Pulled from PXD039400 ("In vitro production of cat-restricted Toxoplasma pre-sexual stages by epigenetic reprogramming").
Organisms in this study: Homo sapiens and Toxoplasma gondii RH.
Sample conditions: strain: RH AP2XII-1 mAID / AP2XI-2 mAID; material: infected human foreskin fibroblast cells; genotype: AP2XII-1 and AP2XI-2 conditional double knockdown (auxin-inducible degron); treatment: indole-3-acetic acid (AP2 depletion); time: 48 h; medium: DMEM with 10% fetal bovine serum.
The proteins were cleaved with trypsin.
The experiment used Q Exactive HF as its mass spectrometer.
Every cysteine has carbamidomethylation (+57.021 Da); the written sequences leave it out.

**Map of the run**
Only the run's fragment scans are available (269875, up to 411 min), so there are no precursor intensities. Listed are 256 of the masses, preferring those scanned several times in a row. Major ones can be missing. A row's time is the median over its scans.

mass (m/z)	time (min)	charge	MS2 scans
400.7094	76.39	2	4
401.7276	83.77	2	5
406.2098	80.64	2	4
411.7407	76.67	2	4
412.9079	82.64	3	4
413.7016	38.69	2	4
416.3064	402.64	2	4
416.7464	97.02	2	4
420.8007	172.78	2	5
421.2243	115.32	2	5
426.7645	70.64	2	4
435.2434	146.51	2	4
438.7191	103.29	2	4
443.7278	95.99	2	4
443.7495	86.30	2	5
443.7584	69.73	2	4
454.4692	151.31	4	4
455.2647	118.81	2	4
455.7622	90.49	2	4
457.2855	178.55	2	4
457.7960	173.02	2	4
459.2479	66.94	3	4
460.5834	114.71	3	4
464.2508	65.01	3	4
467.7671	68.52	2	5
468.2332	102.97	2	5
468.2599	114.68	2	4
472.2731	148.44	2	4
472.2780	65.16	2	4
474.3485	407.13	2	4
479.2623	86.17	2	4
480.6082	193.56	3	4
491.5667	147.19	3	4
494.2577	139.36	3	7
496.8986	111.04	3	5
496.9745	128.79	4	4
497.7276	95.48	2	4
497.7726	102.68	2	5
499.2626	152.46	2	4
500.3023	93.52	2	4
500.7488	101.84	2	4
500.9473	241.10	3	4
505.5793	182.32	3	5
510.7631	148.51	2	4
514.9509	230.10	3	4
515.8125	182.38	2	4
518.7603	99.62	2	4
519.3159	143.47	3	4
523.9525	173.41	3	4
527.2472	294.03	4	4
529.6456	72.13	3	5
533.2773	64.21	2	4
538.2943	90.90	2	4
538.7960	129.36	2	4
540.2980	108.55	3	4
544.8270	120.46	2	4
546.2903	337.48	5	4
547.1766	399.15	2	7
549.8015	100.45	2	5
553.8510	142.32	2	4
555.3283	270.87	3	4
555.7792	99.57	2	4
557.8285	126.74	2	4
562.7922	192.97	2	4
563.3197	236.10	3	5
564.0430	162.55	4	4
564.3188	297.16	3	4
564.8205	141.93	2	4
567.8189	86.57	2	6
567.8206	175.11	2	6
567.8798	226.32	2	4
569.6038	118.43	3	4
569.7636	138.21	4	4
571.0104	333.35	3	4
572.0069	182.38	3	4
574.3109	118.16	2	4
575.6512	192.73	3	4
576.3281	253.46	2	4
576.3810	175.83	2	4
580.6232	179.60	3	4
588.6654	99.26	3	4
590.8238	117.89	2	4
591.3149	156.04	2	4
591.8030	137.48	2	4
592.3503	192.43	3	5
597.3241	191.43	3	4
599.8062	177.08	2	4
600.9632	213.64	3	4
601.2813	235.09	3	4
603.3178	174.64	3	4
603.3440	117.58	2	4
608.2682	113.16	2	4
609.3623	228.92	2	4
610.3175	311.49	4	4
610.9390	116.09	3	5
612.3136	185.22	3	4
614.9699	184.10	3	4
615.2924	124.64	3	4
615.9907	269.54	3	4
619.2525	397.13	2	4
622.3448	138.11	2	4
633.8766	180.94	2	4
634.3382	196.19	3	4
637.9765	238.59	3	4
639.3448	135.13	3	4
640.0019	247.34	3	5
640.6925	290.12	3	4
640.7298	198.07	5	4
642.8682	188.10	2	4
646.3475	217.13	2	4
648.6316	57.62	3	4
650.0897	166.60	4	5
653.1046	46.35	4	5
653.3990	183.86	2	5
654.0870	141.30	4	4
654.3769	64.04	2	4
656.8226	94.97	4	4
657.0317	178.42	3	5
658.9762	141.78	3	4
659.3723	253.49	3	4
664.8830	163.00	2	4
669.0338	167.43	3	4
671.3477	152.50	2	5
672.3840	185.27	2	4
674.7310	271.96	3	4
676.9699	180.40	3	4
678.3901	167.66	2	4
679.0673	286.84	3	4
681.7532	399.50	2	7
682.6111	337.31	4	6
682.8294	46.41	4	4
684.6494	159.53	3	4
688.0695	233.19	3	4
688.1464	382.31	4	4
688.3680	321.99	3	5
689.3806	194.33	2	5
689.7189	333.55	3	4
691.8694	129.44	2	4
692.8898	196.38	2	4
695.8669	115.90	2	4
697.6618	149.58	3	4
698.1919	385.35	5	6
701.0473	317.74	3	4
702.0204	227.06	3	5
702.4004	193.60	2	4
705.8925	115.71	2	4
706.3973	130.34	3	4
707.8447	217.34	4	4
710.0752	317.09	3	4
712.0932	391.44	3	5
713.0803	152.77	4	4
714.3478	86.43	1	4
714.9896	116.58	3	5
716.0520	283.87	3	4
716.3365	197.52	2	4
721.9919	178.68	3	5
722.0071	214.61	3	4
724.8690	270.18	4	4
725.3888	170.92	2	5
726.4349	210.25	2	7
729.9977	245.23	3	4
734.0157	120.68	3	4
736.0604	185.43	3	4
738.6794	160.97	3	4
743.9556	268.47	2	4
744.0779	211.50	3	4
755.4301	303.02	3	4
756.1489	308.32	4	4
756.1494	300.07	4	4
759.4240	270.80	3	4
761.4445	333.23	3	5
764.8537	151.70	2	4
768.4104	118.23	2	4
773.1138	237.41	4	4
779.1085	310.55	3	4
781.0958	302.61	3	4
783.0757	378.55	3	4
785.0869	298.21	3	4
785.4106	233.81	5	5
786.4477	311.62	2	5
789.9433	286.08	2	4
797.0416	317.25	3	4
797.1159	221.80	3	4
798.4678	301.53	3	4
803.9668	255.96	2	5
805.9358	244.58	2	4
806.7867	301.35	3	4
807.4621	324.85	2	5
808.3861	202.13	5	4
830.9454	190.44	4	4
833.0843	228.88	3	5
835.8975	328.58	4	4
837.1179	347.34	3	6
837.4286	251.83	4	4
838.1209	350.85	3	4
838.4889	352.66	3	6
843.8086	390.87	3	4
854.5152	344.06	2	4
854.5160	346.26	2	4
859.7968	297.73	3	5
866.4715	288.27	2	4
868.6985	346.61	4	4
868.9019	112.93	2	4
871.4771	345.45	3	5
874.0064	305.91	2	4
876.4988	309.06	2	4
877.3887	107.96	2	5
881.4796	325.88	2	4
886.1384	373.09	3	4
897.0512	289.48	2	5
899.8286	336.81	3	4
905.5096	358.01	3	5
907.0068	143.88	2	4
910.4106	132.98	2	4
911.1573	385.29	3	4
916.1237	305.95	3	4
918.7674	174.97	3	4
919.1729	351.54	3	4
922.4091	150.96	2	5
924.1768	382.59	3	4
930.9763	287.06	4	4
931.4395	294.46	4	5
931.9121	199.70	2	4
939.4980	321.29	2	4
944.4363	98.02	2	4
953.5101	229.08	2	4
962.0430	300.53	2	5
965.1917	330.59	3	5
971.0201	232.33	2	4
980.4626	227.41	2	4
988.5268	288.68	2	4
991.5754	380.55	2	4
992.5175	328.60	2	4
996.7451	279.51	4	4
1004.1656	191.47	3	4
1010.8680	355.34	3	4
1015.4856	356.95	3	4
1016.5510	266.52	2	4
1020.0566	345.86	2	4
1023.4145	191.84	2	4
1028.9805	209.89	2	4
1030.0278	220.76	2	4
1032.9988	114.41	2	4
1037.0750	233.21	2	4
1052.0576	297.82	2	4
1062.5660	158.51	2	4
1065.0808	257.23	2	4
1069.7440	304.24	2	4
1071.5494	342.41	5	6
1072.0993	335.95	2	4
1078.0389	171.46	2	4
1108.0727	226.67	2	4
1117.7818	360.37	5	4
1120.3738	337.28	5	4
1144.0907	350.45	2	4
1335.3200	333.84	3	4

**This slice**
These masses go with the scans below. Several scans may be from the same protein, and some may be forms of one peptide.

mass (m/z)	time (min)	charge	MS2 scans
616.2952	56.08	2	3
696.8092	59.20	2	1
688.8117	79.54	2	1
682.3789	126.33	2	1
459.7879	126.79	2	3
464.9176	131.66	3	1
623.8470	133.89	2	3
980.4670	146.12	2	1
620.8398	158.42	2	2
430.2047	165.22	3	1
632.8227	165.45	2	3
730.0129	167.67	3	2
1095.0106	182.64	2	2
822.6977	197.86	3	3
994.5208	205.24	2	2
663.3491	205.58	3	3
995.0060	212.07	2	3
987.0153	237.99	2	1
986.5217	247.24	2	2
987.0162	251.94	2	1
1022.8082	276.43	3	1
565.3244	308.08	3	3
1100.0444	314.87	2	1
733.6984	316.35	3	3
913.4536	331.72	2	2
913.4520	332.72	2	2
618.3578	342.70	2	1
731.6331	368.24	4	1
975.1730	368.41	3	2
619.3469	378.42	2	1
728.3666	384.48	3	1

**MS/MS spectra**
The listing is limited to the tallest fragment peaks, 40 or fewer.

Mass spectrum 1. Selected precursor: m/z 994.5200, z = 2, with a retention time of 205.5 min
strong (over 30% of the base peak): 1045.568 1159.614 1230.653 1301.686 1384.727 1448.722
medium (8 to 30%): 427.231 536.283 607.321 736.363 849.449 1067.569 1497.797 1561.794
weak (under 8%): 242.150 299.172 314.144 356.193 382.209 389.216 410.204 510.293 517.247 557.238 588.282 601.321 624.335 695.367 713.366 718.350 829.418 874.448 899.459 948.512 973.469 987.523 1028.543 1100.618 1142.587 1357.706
Annotated peaks:
- 389.216: y4
- 536.283: y5
- 607.321: y6
- 736.363: y7
- 849.449: y8
- 948.512: y9
- 1045.568: y10
- 1159.614: y11
- 1230.653: y12
- 1301.686: y13
- 1448.722: y14
- 1561.794: y15
- 242.150: b2
- 356.193: b3
- 427.231: b4
- 829.418: b8
- 718.350: y7-H2O
- 1028.543: y10-NH3
- 1142.587: y11-NH3
- 1384.727: y14-CH4SO
- 410.204: b4-NH3
- 299.172: internal-NAI
- 314.144: internal-QNA
- 382.209: internal-ANPV
- 510.293: internal-PVLEA
Plausible peptides:
* IQNAIM[+15.9949]AANPVLEAFGNAK [very high]
Source protein: Myosin-A (O00934, Toxoplasma gondii)

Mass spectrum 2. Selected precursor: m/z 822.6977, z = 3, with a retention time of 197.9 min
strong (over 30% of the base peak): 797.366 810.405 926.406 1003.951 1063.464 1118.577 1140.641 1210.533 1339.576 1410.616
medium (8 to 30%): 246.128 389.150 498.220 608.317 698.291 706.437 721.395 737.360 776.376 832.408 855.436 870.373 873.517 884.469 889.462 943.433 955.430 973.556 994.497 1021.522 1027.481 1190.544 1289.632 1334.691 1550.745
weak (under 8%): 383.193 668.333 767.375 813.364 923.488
Annotated peaks:
- 698.291: y5
- 797.366: y6
- 926.406: y7
- 1063.464: y8
- 1210.533: y9
- 1339.576: y10
- 1410.616: y11
- 870.373: y14++
- 955.430: y16++
- 1003.951: y17++
- 389.150: b3
- 246.128: a2
- 383.193: internal-PGID
- 498.220: internal-PGIDD
Plausible peptides:
* CLDAPGIDDVAEFHEVCESFR [very high]
Source protein: Myosin-A (O00934, Toxoplasma gondii)

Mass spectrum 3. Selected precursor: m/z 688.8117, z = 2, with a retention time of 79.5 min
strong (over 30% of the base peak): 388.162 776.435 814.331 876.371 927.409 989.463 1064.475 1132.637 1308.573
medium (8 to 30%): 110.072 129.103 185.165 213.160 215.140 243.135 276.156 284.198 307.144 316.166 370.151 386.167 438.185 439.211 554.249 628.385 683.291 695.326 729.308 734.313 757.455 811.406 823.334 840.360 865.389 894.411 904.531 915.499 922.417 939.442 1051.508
Annotated peaks:
- 307.144: y2
- 438.185: y3
- 729.308: y5
- 876.371: y6
- 989.463: y7
- 388.162: b3
- 939.442: b7
- 129.103: y1-H2O
- 370.151: b3-H2O
- 922.417: b7-NH3
- 110.072: immonium H
Plausible peptides:
* SYHIFYQMCK [very high]
Source protein: Myosin-A (O00934, Toxoplasma gondii)

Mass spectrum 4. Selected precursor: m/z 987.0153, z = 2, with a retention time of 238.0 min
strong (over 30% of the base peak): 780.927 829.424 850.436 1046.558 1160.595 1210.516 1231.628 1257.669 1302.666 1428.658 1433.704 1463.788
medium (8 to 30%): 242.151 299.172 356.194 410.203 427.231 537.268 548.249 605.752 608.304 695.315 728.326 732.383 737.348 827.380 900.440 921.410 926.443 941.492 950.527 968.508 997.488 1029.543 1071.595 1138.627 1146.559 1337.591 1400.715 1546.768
Against scan 1, the neutral mass is about 15.01 Da lighter. The peaks in common include scan 1's b2, b3 and b4. Moved by the same mass: that scan's y14 to 1433.704.
Annotated peaks:
- 537.268: y5
- 608.304: y6
- 737.348: y7
- 850.436: y8
- 1046.558: y10
- 1160.595: y11
- 1231.628: y12
- 1302.666: y13
- 1433.704: y14
- 242.151: b2
- 356.194: b3
- 427.231: b4
- 410.203: b4-NH3
- 299.172: internal-NAI
Plausible peptides:
* IQNAIMAANPVLEAFGN[+0.9840]AK [high]
Source protein: Myosin-A (O00934, Toxoplasma gondii)

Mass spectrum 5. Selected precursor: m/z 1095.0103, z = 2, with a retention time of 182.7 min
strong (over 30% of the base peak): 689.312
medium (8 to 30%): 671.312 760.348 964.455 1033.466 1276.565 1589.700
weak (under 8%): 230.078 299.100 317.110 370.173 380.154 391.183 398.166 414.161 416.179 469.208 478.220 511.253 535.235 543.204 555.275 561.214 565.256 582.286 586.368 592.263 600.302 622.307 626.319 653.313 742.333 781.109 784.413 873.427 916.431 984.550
Annotated peaks:
- 391.183: y3
- 478.220: y4
- 535.235: y5
- 592.263: y6
- 689.312: y7
- 760.348: y8
- 873.427: y9
- 1033.466: y10
- 1276.565: y12
- 1589.700: y15
- 230.078: b2
- 317.110: b3
- 416.179: b4
- 600.302: b6
- 784.413: b8
- 671.312: y7-H2O
- 742.333: y8-H2O
- 299.100: b3-H2O
- 398.166: b4-H2O
- 511.253: b5-H2O
- 582.286: b6-H2O
- 414.161: internal-PGGSD
- 543.204: internal-PGGSDE
Plausible peptides:
* N[+0.9840]NSVLAALEDQCLAPGGSDEK [moderate]
* NN[+0.9840]SVLAALEDQCLAPGGSDEK [very low]
These differ only in where the modification sits.
Source protein: Myosin-A (O00934, Toxoplasma gondii)

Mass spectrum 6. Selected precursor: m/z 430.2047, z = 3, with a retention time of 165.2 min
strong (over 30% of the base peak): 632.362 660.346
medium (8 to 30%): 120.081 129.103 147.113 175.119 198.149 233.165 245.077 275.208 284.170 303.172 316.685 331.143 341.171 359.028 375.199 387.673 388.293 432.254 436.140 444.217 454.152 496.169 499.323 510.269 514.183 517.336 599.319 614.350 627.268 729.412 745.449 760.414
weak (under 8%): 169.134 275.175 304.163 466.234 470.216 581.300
Annotated peaks:
- 175.119: y1
- 304.163: y2
- 375.199: y3
- 514.183: y4
- 627.268: y5
- 387.673: y6++
- 444.217: y7++
- 496.169: y4-H2O
- 331.143: internal-CGL
- 120.081: immonium F
Plausible peptides:
* ACGLLFLDAER with an aluminium ion in place of three protons (+23.958 Da); the site is not settled [high]
Source protein: Myosin-A (O00934, Toxoplasma gondii)

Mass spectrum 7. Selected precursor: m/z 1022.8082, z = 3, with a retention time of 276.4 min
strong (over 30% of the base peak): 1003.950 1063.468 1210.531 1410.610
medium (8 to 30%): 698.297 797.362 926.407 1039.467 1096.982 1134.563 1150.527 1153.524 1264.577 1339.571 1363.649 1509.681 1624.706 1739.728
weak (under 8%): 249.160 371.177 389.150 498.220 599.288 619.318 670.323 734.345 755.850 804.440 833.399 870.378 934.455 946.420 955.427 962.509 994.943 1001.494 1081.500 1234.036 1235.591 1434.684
Against scan 2, this peptide measures about 600.33 Da heavier. The peaks in common include scan 2's y7, y8, y9, y10, y11, y14++, y16++ and y17++.
Annotated peaks:
- 698.297: y5
- 797.362: y6
- 926.407: y7
- 1063.468: y8
- 1210.531: y9
- 1339.571: y10
- 1410.610: y11
- 1509.681: y12
- 1624.706: y13
- 1739.728: y14
- 870.378: y14++
- 955.427: y16++
- 1003.950: y17++
- 1039.467: y18++
- 1096.982: y19++
- 1153.524: y20++
- 946.420: y16-H2O++
- 994.943: y17-H2O++
- 249.160: a2
- 371.177: internal-PLC
- 389.150: internal-CLD
- 498.220: internal-PGIDD
- 599.288: internal-PLCLD
- 670.323: internal-PLCLDA
Plausible peptides:
* YINPLCLDAPGIDDVAEFHEVCESFR [very high]
Source protein: Myosin-A (O00934, Toxoplasma gondii)
Likely interfering peptide: GTDAVPIVSLLPGATLQAVNSETVDQSTQR (3+), giving y5 619.318, y6 734.345, y8 934.455, y10 1150.527, y11 1264.577, y12 1363.649, y13 1434.684

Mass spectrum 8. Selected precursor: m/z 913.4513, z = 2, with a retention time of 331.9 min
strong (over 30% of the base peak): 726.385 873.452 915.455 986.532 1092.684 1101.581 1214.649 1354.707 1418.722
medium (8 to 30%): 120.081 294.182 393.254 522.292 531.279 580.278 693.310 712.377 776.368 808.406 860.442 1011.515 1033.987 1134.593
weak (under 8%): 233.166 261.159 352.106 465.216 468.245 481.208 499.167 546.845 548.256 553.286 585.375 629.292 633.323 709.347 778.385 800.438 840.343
Annotated peaks:
- 294.182: y2
- 393.254: y3
- 522.292: y4
- 726.385: y6
- 873.452: y7
- 986.532: y8
- 1101.581: y9
- 1214.649: y10
- 1418.722: y12
- 261.159: b2
- 465.216: b4
- 709.347: y6-NH3
- 1354.707: y12-CH4SO
- 548.256: b5-CH4SO
- 776.368: b7-CH4SO
- 233.166: a2
- 481.208: internal-FGFE
- 499.167: internal-FM[+15.9949]GM[+15.9949]
- 120.081: immonium F
Plausible peptides:
* IFM[+15.9949]GM[+15.9949]LDIFGFEVFK [very high]
Source protein: Myosin-A (O00934, Toxoplasma gondii)

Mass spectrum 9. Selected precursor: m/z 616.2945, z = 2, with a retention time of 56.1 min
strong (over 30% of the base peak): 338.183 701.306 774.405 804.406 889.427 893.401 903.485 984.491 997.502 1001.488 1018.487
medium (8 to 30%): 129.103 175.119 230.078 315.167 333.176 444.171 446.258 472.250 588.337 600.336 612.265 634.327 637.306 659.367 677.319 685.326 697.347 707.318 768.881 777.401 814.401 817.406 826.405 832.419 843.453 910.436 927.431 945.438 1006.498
Annotated peaks:
- 333.176: y3
- 446.258: y4
- 588.337: y6
- 659.367: y7
- 774.405: y8
- 889.427: y9
- 230.078: b3
- 129.103: y1-H2O
- 315.167: y3-H2O
- 984.491: y10-H2O
Plausible peptides:
* DGGIDDAAAIEGK [very high]
Source protein: Myosin-A (O00934, Toxoplasma gondii)

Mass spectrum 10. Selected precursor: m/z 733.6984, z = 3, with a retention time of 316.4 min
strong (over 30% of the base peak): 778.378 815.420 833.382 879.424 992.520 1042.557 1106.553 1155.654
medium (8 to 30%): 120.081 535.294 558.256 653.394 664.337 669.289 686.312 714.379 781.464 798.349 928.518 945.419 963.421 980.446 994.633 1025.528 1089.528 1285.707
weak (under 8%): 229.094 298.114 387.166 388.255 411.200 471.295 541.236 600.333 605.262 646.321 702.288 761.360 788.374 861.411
Annotated peaks:
- 388.255: y3
- 535.294: y4
- 664.337: y5
- 778.378: y6
- 879.424: y7
- 992.520: y8
- 1106.553: y9
- 229.094: b2
- 558.256: b5
- 686.312: b6
- 833.382: b7
- 980.446: b8
- 471.295: y4-CH4SO
- 600.333: y5-CH4SO
- 646.321: y5-H2O
- 714.379: y6-CH4SO
- 761.360: y6-NH3
- 861.411: y7-H2O
- 928.518: y8-CH4SO
- 1042.557: y9-CH4SO
- 1089.528: y9-NH3
- 298.114: b3-H2O
- 411.200: b4-H2O
- 541.236: b5-NH3
- 669.289: b6-NH3
- 963.421: b8-NH3
- 120.081: immonium F
Plausible peptides:
* NNSLEQFFINITNEM[+15.9949]LQK [very high]
Source protein: Myosin-A (O00934, Toxoplasma gondii)

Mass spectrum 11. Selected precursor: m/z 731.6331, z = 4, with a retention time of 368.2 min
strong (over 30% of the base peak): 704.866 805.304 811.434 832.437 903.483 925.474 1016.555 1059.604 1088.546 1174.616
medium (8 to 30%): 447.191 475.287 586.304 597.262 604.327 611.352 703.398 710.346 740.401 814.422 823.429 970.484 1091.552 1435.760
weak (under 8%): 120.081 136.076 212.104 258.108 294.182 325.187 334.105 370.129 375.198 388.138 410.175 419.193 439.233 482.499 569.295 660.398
Annotated peaks:
- 294.182: y2
- 611.352: y5
- 740.401: y6
- 811.434: y7
- 925.474: y8
- 1088.546: y9
- 258.108: internal-AEG
- 325.187: internal-PNI
- 439.233: internal-PNIN
- 120.081: immonium F
- 136.076: immonium Y
Plausible peptides:
* VSPNINFLISHTVGDIQYNAEGFLFK [low]
Source protein: Myosin-A (O00934, Toxoplasma gondii), if the peptide is right
Likely interfering peptide: AM[+15.9949]DLDQDVLSALAEVEQLSK (3+), giving b3 334.105, b4 447.191, y4 475.287, y5 604.327, y6 703.398, b7 805.304, y7 832.437, y8 903.483

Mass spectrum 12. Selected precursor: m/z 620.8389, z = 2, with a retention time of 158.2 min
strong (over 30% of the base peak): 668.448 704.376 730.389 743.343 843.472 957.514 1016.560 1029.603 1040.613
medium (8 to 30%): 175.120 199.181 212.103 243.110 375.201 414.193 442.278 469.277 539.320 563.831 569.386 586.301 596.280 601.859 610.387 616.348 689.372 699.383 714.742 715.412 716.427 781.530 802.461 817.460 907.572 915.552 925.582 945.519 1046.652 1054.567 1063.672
Annotated peaks:
- 243.110: y2
- 469.277: y4
- 616.348: y5
- 730.389: y6
- 843.472: y7
- 957.514: y8
- 1054.567: y9
Plausible peptides:
* VSPNINFLISH [very high]
Source protein: Myosin-A (O00934, Toxoplasma gondii)

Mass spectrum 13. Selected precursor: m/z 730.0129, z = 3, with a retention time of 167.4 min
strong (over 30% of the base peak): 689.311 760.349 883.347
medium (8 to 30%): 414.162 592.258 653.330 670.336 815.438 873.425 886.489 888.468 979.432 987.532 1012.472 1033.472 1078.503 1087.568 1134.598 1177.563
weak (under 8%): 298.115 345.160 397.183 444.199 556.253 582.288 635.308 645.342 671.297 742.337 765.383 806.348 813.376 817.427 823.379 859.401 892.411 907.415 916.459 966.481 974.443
Annotated peaks:
- 592.258: y6
- 689.311: y7
- 345.160: y7++
- 760.349: y8
- 1033.472: y10
- 671.297: y7-H2O
- 742.337: y8-H2O
- 298.115: b3-H2O
- 397.183: b4-H2O
- 582.288: b6-NH3
- 653.330: b7-NH3
- 414.162: internal-PGGSD
Plausible peptides:
* NNSVLAALEDQCLAPGGSDEK [high]
Source protein: Myosin-A (O00934, Toxoplasma gondii)

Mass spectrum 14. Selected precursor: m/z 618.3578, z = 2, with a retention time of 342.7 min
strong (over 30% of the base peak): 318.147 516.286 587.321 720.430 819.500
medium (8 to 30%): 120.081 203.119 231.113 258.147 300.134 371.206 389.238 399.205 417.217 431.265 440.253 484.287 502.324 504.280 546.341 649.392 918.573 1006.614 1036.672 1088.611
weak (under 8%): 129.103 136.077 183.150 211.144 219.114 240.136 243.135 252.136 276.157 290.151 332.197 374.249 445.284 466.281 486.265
Annotated peaks:
- 276.157: y2
- 389.238: y3
- 502.324: y4
- 649.392: y5
- 720.430: y6
- 819.500: y7
- 918.573: y8
- 231.113: b2
- 318.147: b3
- 417.217: b4
- 516.286: b5
- 587.321: b6
- 129.103: y1-H2O
- 258.147: y2-H2O
- 300.134: b3-H2O
- 399.205: b4-H2O
- 203.119: a2
- 290.151: a3
- 219.114: internal-AF
- 243.135: internal-LE
- 332.197: internal-AFL
- 431.265: internal-VAFL
- 445.284: internal-AFLL
- 120.081: immonium F
Plausible peptides:
* [+26.0157]-FGSVVAFLLEK [high]
Source protein: Myosin-A (O00934, Toxoplasma gondii)

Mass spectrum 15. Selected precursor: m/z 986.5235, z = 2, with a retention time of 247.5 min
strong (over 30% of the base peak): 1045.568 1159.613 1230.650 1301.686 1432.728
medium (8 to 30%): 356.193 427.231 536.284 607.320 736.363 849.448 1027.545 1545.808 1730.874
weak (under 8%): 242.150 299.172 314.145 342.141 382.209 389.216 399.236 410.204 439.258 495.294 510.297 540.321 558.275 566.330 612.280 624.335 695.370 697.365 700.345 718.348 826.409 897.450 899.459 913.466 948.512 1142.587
Relative to scan 4, the neutral mass is about 0.98 Da lighter. Recurring here: that scan's b2, b3 and b4. Shifted by that mass: that scan's y5 to 536.284, y6 to 607.320, y7 to 736.363, y8 to 849.448, y10 to 1045.568.
Annotated peaks:
- 389.216: y4
- 536.284: y5
- 607.320: y6
- 736.363: y7
- 849.448: y8
- 948.512: y9
- 1045.568: y10
- 1159.613: y11
- 1230.650: y12
- 1301.686: y13
- 1432.728: y14
- 1545.808: y15
- 242.150: b2
- 356.193: b3
- 427.231: b4
- 540.321: b5
- 718.348: y7-H2O
- 1142.587: y11-NH3
- 410.204: b4-NH3
- 399.236: a4
- 299.172: internal-NAI
- 314.145: internal-QNA
- 382.209: internal-ANPV
- 439.258: internal-PVLE
- 510.297: internal-PVLEA
Plausible peptides:
* IQNAIMAANPVLEAFGNAK [very high]
Source protein: Myosin-A (O00934, Toxoplasma gondii)

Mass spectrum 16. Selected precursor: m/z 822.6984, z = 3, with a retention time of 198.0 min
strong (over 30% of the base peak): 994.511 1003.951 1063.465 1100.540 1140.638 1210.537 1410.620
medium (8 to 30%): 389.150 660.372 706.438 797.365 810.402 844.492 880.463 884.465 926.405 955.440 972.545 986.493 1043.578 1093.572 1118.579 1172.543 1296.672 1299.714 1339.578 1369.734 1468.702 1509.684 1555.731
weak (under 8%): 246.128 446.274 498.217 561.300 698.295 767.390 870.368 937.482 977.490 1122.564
The same precursor as scan 2 and at about the same time. Shared peaks include scan 2's y6, y7, y8, y9, y10, y11, y14++ and y17++.
Annotated peaks:
- 698.295: y5
- 797.365: y6
- 926.405: y7
- 1063.465: y8
- 1210.537: y9
- 1339.578: y10
- 1410.620: y11
- 1509.684: y12
- 870.368: y14++
- 1003.951: y17++
- 389.150: b3
- 246.128: a2
- 498.217: internal-PGIDD
Plausible peptides:
* CLDAPGIDDVAEFHEVCESFR [very high]
Source protein: Myosin-A (O00934, Toxoplasma gondii)

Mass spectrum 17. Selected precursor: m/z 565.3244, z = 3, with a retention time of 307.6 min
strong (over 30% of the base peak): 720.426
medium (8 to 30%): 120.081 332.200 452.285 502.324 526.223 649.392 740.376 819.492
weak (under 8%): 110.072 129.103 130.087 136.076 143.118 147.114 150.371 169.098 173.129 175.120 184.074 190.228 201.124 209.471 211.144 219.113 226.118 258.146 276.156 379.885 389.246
Against scan 14, the neutral mass is about 458.25 Da heavier. Recurring here: that scan's y2, y3, y4, y5, y6 and y7.
Annotated peaks:
- 147.114: y1
- 276.156: y2
- 389.246: y3
- 502.324: y4
- 649.392: y5
- 720.426: y6
- 819.492: y7
- 129.103: y1-H2O
- 130.087: y1-NH3
- 258.146: y2-H2O
- 219.113: internal-AF
- 332.200: internal-AFL
- 120.081: immonium F
Plausible peptides:
* EGGIKFGSVVAFLLEK [high]
Source protein: Myosin-A (O00934, Toxoplasma gondii)

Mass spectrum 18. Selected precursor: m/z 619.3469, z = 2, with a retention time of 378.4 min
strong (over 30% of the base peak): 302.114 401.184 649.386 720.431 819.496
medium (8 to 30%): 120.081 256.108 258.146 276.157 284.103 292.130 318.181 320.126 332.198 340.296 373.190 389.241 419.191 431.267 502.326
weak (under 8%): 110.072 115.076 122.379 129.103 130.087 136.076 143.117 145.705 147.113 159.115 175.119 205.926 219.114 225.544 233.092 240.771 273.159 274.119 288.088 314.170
Compared with scan 14, this peptide measures about 1.98 Da heavier. Recurring here: scan 14's y2, y3, y4, y5, y6 and y7. Moved by the same mass: scan 14's b2 to 233.092, b3 to 320.126, b4 to 419.191.
Annotated peaks:
- 147.113: y1
- 276.157: y2
- 389.241: y3
- 502.326: y4
- 649.386: y5
- 720.431: y6
- 819.496: y7
- 233.092: b2
- 320.126: b3
- 419.191: b4
- 129.103: y1-H2O
- 130.087: y1-NH3
- 258.146: y2-H2O
- 302.114: b3-H2O
- 401.184: b4-H2O
- 292.130: a3
- 219.114: internal-AF
- 318.181: internal-VAF
- 332.198: internal-AFL
- 431.267: internal-VAFL
- 120.081: immonium F
Plausible peptides:
* [+27.9949]-FGSVVAFLLEK [high]
Source protein: Myosin-A (O00934, Toxoplasma gondii)

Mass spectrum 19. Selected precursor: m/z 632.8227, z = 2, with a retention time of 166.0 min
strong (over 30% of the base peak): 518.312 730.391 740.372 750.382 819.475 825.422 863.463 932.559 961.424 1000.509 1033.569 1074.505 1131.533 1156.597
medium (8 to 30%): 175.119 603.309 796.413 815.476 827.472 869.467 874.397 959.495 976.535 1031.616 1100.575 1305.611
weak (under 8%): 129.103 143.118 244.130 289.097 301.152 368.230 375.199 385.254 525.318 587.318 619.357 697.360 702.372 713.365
Against scan 6, this peptide measures about 23.96 Da lighter. Shared peaks include that scan's y1 and y3. Shifted by that mass: scan 6's y5 to 603.309.
Annotated peaks:
- 175.119: y1
- 375.199: y3
- 603.309: y5
- 750.382: y6
- 863.463: y7
- 1033.569: y9
- 289.097: b3
Plausible peptides:
* ACGLLFLDAER [very high]
Source protein: Myosin-A (O00934, Toxoplasma gondii)
Likely interfering peptide: SGVGISSMGVMRPDLVMR (3+), giving b3 244.130, b4 301.152, y4 518.312, y6 730.391

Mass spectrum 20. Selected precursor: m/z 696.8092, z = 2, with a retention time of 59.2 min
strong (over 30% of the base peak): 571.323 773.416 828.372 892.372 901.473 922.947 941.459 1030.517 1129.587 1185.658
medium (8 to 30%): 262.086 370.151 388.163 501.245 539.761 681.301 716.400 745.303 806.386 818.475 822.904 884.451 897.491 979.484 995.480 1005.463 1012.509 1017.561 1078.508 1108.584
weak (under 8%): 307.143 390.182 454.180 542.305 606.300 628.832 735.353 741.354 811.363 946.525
Against scan 3, the neutral mass is about 16.00 Da heavier. Shared peaks include that scan's b3 and y2. Shifted by that mass: scan 3's y3 to 454.180, y5 to 745.303, y6 to 892.372, y7 to 1005.463.
Annotated peaks:
- 307.143: y2
- 454.180: y3
- 745.303: y5
- 892.372: y6
- 1005.463: y7
- 388.163: b3
- 501.245: b4
- 390.182: y3-CH4SO
- 681.301: y5-CH4SO
- 828.372: y6-CH4SO
- 941.459: y7-CH4SO
- 370.151: b3-H2O
Plausible peptides:
* SYHIFYQM[+15.9949]CK [very high]
Source protein: Myosin-A (O00934, Toxoplasma gondii)
Likely interfering peptide: TCVEQGGLEEIR (2+), giving b2 262.086, y6 716.400, y7 773.416, y8 901.473, y9 1030.517, y10 1129.587

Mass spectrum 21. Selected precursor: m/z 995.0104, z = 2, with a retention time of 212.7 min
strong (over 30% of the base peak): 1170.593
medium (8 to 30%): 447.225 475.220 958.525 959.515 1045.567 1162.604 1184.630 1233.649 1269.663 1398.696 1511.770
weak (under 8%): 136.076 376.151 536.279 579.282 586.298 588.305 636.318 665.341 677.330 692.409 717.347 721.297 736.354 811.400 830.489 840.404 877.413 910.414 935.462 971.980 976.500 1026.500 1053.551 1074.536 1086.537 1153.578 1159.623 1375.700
Annotated peaks:
- 536.279: y5
- 736.354: y7
- 1045.567: y10
- 1159.623: y11
Plausible peptides:
* IQN[+0.9840]AIM[+15.9949]AANPVLEAFGNAK [low]
* IQ[+0.9840]NAIM[+15.9949]AANPVLEAFGNAK [very low]
These differ only in where the modification sits.
Source protein: Myosin-A (O00934, Toxoplasma gondii), if the peptide is right

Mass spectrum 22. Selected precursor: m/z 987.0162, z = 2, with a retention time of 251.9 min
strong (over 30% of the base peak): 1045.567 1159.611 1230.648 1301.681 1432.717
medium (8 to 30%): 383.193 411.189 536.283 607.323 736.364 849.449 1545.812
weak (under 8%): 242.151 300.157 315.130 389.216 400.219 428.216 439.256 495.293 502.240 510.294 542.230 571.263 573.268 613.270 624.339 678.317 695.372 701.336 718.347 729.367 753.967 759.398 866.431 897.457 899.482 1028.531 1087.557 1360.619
Relative to scan 15, the neutral mass is about 0.99 Da heavier. The peaks in common include that scan's y7, y8, y10, y11, y12, y13, y14 and y15. Shifted by that mass: scan 15's b4 to 428.216.
Annotated peaks:
- 389.216: y4
- 536.283: y5
- 607.323: y6
- 736.364: y7
- 849.449: y8
- 1045.567: y10
- 1159.611: y11
- 1230.648: y12
- 1301.681: y13
- 1432.717: y14
- 1545.812: y15
- 866.431: y17++
- 242.151: b2
- 428.216: b4
- 718.347: y7-H2O
- 1028.531: y10-NH3
- 411.189: b4-NH3
- 400.219: a4
- 300.157: internal-N[+0.9840]AI
- 315.130: internal-QN[+0.9840]A
- 439.256: internal-PVLE
- 510.294: internal-PVLEA
Plausible peptides:
* IQN[+0.9840]AIMAANPVLEAFGNAK [high]
Source protein: Myosin-A (O00934, Toxoplasma gondii)

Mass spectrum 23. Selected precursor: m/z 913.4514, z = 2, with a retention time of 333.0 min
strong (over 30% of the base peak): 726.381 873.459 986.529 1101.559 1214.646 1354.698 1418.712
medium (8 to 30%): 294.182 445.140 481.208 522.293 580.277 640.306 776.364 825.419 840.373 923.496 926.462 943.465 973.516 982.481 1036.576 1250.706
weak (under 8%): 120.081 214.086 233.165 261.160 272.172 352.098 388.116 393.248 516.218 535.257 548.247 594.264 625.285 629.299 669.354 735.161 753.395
The same precursor as scan 8. Shared peaks include scan 8's y3, y4, y6, y7, y8, y9, y10 and y12.
Annotated peaks:
- 294.182: y2
- 393.248: y3
- 522.293: y4
- 669.354: y5
- 726.381: y6
- 873.459: y7
- 986.529: y8
- 1101.559: y9
- 1214.646: y10
- 1418.712: y12
- 261.160: b2
- 840.373: b7
- 1354.698: y12-CH4SO
- 776.364: b7-CH4SO
- 233.165: a2
- 352.098: internal-M[+15.9949]GM[+15.9949]
- 481.208: internal-FGFE
- 120.081: immonium F
Plausible peptides:
* IFM[+15.9949]GM[+15.9949]LDIFGFEVFK [very high]
Source protein: Myosin-A (O00934, Toxoplasma gondii)

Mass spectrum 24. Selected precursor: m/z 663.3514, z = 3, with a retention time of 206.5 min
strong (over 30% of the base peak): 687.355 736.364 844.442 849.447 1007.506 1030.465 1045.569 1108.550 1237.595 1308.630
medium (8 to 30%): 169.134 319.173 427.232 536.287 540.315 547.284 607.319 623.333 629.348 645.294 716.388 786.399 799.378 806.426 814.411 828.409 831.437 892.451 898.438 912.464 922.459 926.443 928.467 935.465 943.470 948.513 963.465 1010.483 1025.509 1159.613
Same neutral mass as scan 1, in a different charge state. Recurring here: scan 1's b4, y5, y6, y7, y8, y9, y10 and y11.
Annotated peaks:
- 536.287: y5
- 607.319: y6
- 736.364: y7
- 849.447: y8
- 948.513: y9
- 1045.569: y10
- 1159.613: y11
- 427.232: b4
- 540.315: b5
- 687.355: b6
- 943.470: b9
- 831.437: y8-H2O
- 926.443: b9-NH3
Plausible peptides:
* IQNAIM[+15.9949]AANPVLEAFGNAK [very high]
Source protein: Myosin-A (O00934, Toxoplasma gondii)

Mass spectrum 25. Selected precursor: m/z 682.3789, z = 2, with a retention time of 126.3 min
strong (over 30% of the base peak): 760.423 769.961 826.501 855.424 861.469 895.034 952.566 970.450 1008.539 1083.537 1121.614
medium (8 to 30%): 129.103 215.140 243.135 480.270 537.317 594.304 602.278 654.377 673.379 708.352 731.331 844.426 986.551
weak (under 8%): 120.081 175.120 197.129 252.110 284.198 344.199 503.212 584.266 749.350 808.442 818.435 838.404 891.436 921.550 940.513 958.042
Annotated peaks:
- 760.423: y7
- 861.469: y8
- 1008.539: y9
- 1121.614: y10
- 243.135: b2
- 129.103: y1-H2O
- 215.140: a2
- 120.081: immonium F
Plausible peptides:
* ELIFTSNAEVIK [high]
Source protein: Myosin-A (O00934, Toxoplasma gondii)

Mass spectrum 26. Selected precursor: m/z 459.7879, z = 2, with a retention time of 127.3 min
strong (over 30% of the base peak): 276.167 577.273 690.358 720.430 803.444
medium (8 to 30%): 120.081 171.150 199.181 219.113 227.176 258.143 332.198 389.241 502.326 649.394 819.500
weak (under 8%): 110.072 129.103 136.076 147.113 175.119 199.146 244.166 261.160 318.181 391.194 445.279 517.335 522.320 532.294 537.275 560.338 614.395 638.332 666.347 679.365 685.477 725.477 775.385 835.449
Compared with scan 17, the neutral mass is about 775.39 Da lighter. Shared peaks include scan 17's y1, y3, y4, y5, y6 and y7.
Annotated peaks:
- 147.113: y1
- 389.241: y3
- 502.326: y4
- 649.394: y5
- 720.430: y6
- 819.500: y7
- 199.146: b2
- 129.103: y1-H2O
- 258.143: y2-H2O
- 171.150: a2
- 318.181: internal-VAF
- 332.198: internal-AFL
- 445.279: internal-AFLL
- 120.081: immonium F
Plausible peptides:
* VVAFLLEK [very high]
Source protein: Myosin-A (O00934, Toxoplasma gondii) (or a close relative)
Likely interfering peptide: ILLWDTR (2+), giving y1 175.119, b2 227.176, y2 276.167, y3 391.194, y4 577.273, y5 690.358, y6 803.444

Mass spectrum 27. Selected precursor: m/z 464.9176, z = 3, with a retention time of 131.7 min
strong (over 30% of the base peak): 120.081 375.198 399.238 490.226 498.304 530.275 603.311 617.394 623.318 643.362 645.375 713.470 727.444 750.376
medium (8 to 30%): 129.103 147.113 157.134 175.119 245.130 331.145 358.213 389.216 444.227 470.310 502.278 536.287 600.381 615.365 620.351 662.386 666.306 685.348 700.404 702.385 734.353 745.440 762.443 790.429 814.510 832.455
Compared with scan 19, the neutral mass is about 128.10 Da heavier. Shared peaks include that scan's y1, y3, y5 and y6.
Annotated peaks:
- 175.119: y1
- 375.198: y3
- 490.226: y4
- 603.311: y5
- 750.376: y6
- 530.275: b5
- 643.362: b6
- 790.429: b7
- 536.287: b10-H2O++
- 502.278: a5
- 615.365: a6
- 331.145: internal-CGL
- 444.227: internal-CGLL
- 120.081: immonium F
Plausible peptides:
* KACGLLFLDAER [very high]
Source protein: Myosin-A (O00934, Toxoplasma gondii)

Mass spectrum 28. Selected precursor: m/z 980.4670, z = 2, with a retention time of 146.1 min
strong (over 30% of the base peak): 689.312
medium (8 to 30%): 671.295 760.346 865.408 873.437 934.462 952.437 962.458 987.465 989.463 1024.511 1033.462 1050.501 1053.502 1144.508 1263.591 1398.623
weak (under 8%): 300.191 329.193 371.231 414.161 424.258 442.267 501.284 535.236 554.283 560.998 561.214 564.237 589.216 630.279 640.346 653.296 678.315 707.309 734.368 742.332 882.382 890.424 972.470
Relative to scan 13, this peptide measures about 228.10 Da lighter. Recurring here: that scan's y7, y8 and y10.
Annotated peaks:
- 535.236: y5
- 689.312: y7
- 760.346: y8
- 873.437: y9
- 1033.462: y10
- 300.191: b3
- 371.231: b4
- 442.267: b5
- 671.295: y7-H2O
- 742.332: y8-H2O
- 1144.508: y11-NH3
- 424.258: b5-H2O
- 414.161: internal-PGGSD
Plausible peptides:
* SVLAALEDQCLAPGGSDEK [high]
Source protein: Myosin-A (O00934, Toxoplasma gondii)

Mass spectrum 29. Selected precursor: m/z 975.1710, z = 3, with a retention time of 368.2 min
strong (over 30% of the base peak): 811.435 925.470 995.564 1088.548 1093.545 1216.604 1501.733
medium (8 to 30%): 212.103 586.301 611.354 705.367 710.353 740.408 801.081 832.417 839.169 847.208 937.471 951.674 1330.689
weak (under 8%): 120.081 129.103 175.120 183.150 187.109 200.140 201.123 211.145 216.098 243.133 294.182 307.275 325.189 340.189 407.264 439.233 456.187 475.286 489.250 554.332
Annotated peaks:
- 294.182: y2
- 407.264: y3
- 554.332: y4
- 611.354: y5
- 740.408: y6
- 811.435: y7
- 925.470: y8
- 1088.548: y9
- 1216.604: y10
- 1501.733: y13
- 187.109: b2
- 129.103: y1-H2O
- 201.123: internal-IS
- 212.103: internal-PN
- 325.189: internal-PNI
- 439.233: internal-PNIN
- 586.301: internal-PNINF
- 120.081: immonium F
Plausible peptides:
* VSPNINFLISHTVGDIQYNAEGFLFK [high]
Source protein: Myosin-A (O00934, Toxoplasma gondii)

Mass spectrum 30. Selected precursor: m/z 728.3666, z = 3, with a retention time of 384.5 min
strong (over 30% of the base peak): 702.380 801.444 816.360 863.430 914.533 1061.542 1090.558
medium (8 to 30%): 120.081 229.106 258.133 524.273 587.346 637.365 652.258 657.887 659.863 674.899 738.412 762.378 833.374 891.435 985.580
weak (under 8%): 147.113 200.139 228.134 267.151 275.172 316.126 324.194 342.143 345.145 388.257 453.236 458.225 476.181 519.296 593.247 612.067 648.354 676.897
Relative to scan 10, this peptide measures about 16.00 Da lighter. The peaks in common include scan 10's b7 and y3. Moved by the same mass: scan 10's y4 to 519.296, y6 to 762.378, y7 to 863.430, y9 to 1090.558.
Annotated peaks:
- 147.113: y1
- 275.172: y2
- 388.257: y3
- 519.296: y4
- 762.378: y6
- 863.430: y7
- 1090.558: y9
- 316.126: b3
- 833.374: b7
- 816.360: b7-NH3
- 458.225: internal-SLEQ
- 476.181: internal-TNEM
- 120.081: immonium F
Plausible peptides:
* NNSLEQFFINITNEMLQK [very high]
Source protein: Myosin-A (O00934, Toxoplasma gondii)

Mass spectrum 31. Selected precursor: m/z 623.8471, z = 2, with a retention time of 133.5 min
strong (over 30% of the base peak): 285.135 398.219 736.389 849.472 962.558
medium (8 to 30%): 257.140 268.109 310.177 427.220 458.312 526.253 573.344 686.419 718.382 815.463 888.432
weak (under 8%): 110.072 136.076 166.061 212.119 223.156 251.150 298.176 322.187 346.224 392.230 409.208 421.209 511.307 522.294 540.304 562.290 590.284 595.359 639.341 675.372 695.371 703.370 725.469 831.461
Annotated peaks:
- 310.177: y2
- 526.253: y4
- 639.341: y5
- 736.389: y6
- 849.472: y7
- 962.558: y8
- 285.135: b2
- 398.219: b3
- 511.307: b4
- 421.209: y3-H2O
- 718.382: y6-H2O
- 831.461: y7-H2O
- 257.140: a2
- 223.156: internal-HI-CO
- 251.150: internal-HI
- 298.176: internal-PLS
- 427.220: internal-PLSE
- 590.284: internal-PLSEY
- 110.072: immonium H
- 136.076: immonium Y
Plausible peptides:
* FHILPLSEYK [very high]
Source protein: Myosin-A (O00934, Toxoplasma gondii)

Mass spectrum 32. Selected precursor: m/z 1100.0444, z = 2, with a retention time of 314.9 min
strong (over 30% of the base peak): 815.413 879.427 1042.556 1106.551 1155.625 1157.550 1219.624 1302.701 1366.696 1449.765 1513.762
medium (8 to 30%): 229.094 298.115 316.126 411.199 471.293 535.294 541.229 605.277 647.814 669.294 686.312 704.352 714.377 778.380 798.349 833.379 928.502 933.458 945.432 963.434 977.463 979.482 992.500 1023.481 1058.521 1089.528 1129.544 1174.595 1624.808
The same neutral mass as scan 10, in a different charge state. Recurring here: scan 10's b2, b6, b7, y4, y6, y7, y8 and y9.
Annotated peaks:
- 535.294: y4
- 778.380: y6
- 879.427: y7
- 992.500: y8
- 1106.551: y9
- 1219.624: y10
- 1366.696: y11
- 1513.762: y12
- 229.094: b2
- 316.126: b3
- 686.312: b6
- 833.379: b7
- 471.293: y4-CH4SO
- 714.377: y6-CH4SO
- 1042.556: y9-CH4SO
- 1089.528: y9-NH3
- 1302.701: y11-CH4SO
- 1449.765: y12-CH4SO
- 1624.808: y13-NH3
- 298.115: b3-H2O
- 411.199: b4-H2O
- 541.229: b5-NH3
- 669.294: b6-NH3
- 963.434: b8-NH3
Plausible peptides:
* NNSLEQFFINITNEM[+15.9949]LQK [very high]
Source protein: Myosin-A (O00934, Toxoplasma gondii)

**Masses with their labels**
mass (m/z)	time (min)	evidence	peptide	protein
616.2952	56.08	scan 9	DGGIDDAAAIEGK	Myosin-A (O00934)
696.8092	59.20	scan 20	SYHIFYQM[+15.9949]CK	Myosin-A (O00934)
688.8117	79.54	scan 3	SYHIFYQMCK	Myosin-A (O00934)
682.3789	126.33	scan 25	ELIFTSNAEVIK	Myosin-A (O00934)
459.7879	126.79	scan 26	VVAFLLEK	Myosin-A (O00934) (or a close relative)
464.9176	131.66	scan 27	KACGLLFLDAER	Myosin-A (O00934)
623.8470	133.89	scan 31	FHILPLSEYK	Myosin-A (O00934)
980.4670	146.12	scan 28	SVLAALEDQCLAPGGSDEK	Myosin-A (O00934)
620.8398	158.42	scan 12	VSPNINFLISH	Myosin-A (O00934)
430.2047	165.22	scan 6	ACGLLFLDAER with an aluminium ion in place of three protons (+23.958 Da) (unlocalised)	Myosin-A (O00934)
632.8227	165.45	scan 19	ACGLLFLDAER	Myosin-A (O00934)
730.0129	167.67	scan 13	NNSVLAALEDQCLAPGGSDEK	Myosin-A (O00934)
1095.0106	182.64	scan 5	N[+0.9840]NSVLAALEDQCLAPGGSDEK (site uncertain)	Myosin-A (O00934)
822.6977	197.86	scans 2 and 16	CLDAPGIDDVAEFHEVCESFR	Myosin-A (O00934)
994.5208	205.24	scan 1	IQNAIM[+15.9949]AANPVLEAFGNAK	Myosin-A (O00934)
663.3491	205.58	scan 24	IQNAIM[+15.9949]AANPVLEAFGNAK	Myosin-A (O00934)
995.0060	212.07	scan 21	IQN[+0.9840]AIM[+15.9949]AANPVLEAFGNAK (only a guess)	Myosin-A (O00934), if the peptide is right
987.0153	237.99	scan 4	IQNAIMAANPVLEAFGN[+0.9840]AK	Myosin-A (O00934)
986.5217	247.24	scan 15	IQNAIMAANPVLEAFGNAK	Myosin-A (O00934)
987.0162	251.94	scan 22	IQN[+0.9840]AIMAANPVLEAFGNAK	Myosin-A (O00934)
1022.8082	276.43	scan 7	YINPLCLDAPGIDDVAEFHEVCESFR	Myosin-A (O00934)
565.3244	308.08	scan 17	EGGIKFGSVVAFLLEK	Myosin-A (O00934)
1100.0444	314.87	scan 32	NNSLEQFFINITNEM[+15.9949]LQK	Myosin-A (O00934)
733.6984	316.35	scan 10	NNSLEQFFINITNEM[+15.9949]LQK	Myosin-A (O00934)
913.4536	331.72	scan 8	IFM[+15.9949]GM[+15.9949]LDIFGFEVFK	Myosin-A (O00934)
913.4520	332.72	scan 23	IFM[+15.9949]GM[+15.9949]LDIFGFEVFK	Myosin-A (O00934)
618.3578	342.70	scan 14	[+26.0157]-FGSVVAFLLEK	Myosin-A (O00934)
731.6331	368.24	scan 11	VSPNINFLISHTVGDIQYNAEGFLFK (uncertain)	Myosin-A (O00934), if the peptide is right
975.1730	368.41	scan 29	VSPNINFLISHTVGDIQYNAEGFLFK	Myosin-A (O00934)
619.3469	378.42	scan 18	[+27.9949]-FGSVVAFLLEK	Myosin-A (O00934)
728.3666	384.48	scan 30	NNSLEQFFINITNEMLQK	Myosin-A (O00934)

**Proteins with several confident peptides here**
- Scans 1, 2, 3, 4, 5, 6, 7, 8, 9, 10, 12, 13, 14, 15, 16, 17, 18, 19, 20, 22, 23, 24, 25, 26, 27, 28, 29, 30, 31 and 32: 18 peptides of Myosin-A (O00934, Toxoplasma gondii). These scans cover residues 222-240, 261-276, 288-297, 307-342, 374-386, 393-404, 465-497, 520-531, 537-557 and 577-602 of its 831 residues. 1 of the peptides could also come from a close relative. Scans 11 and 21 may belong here too.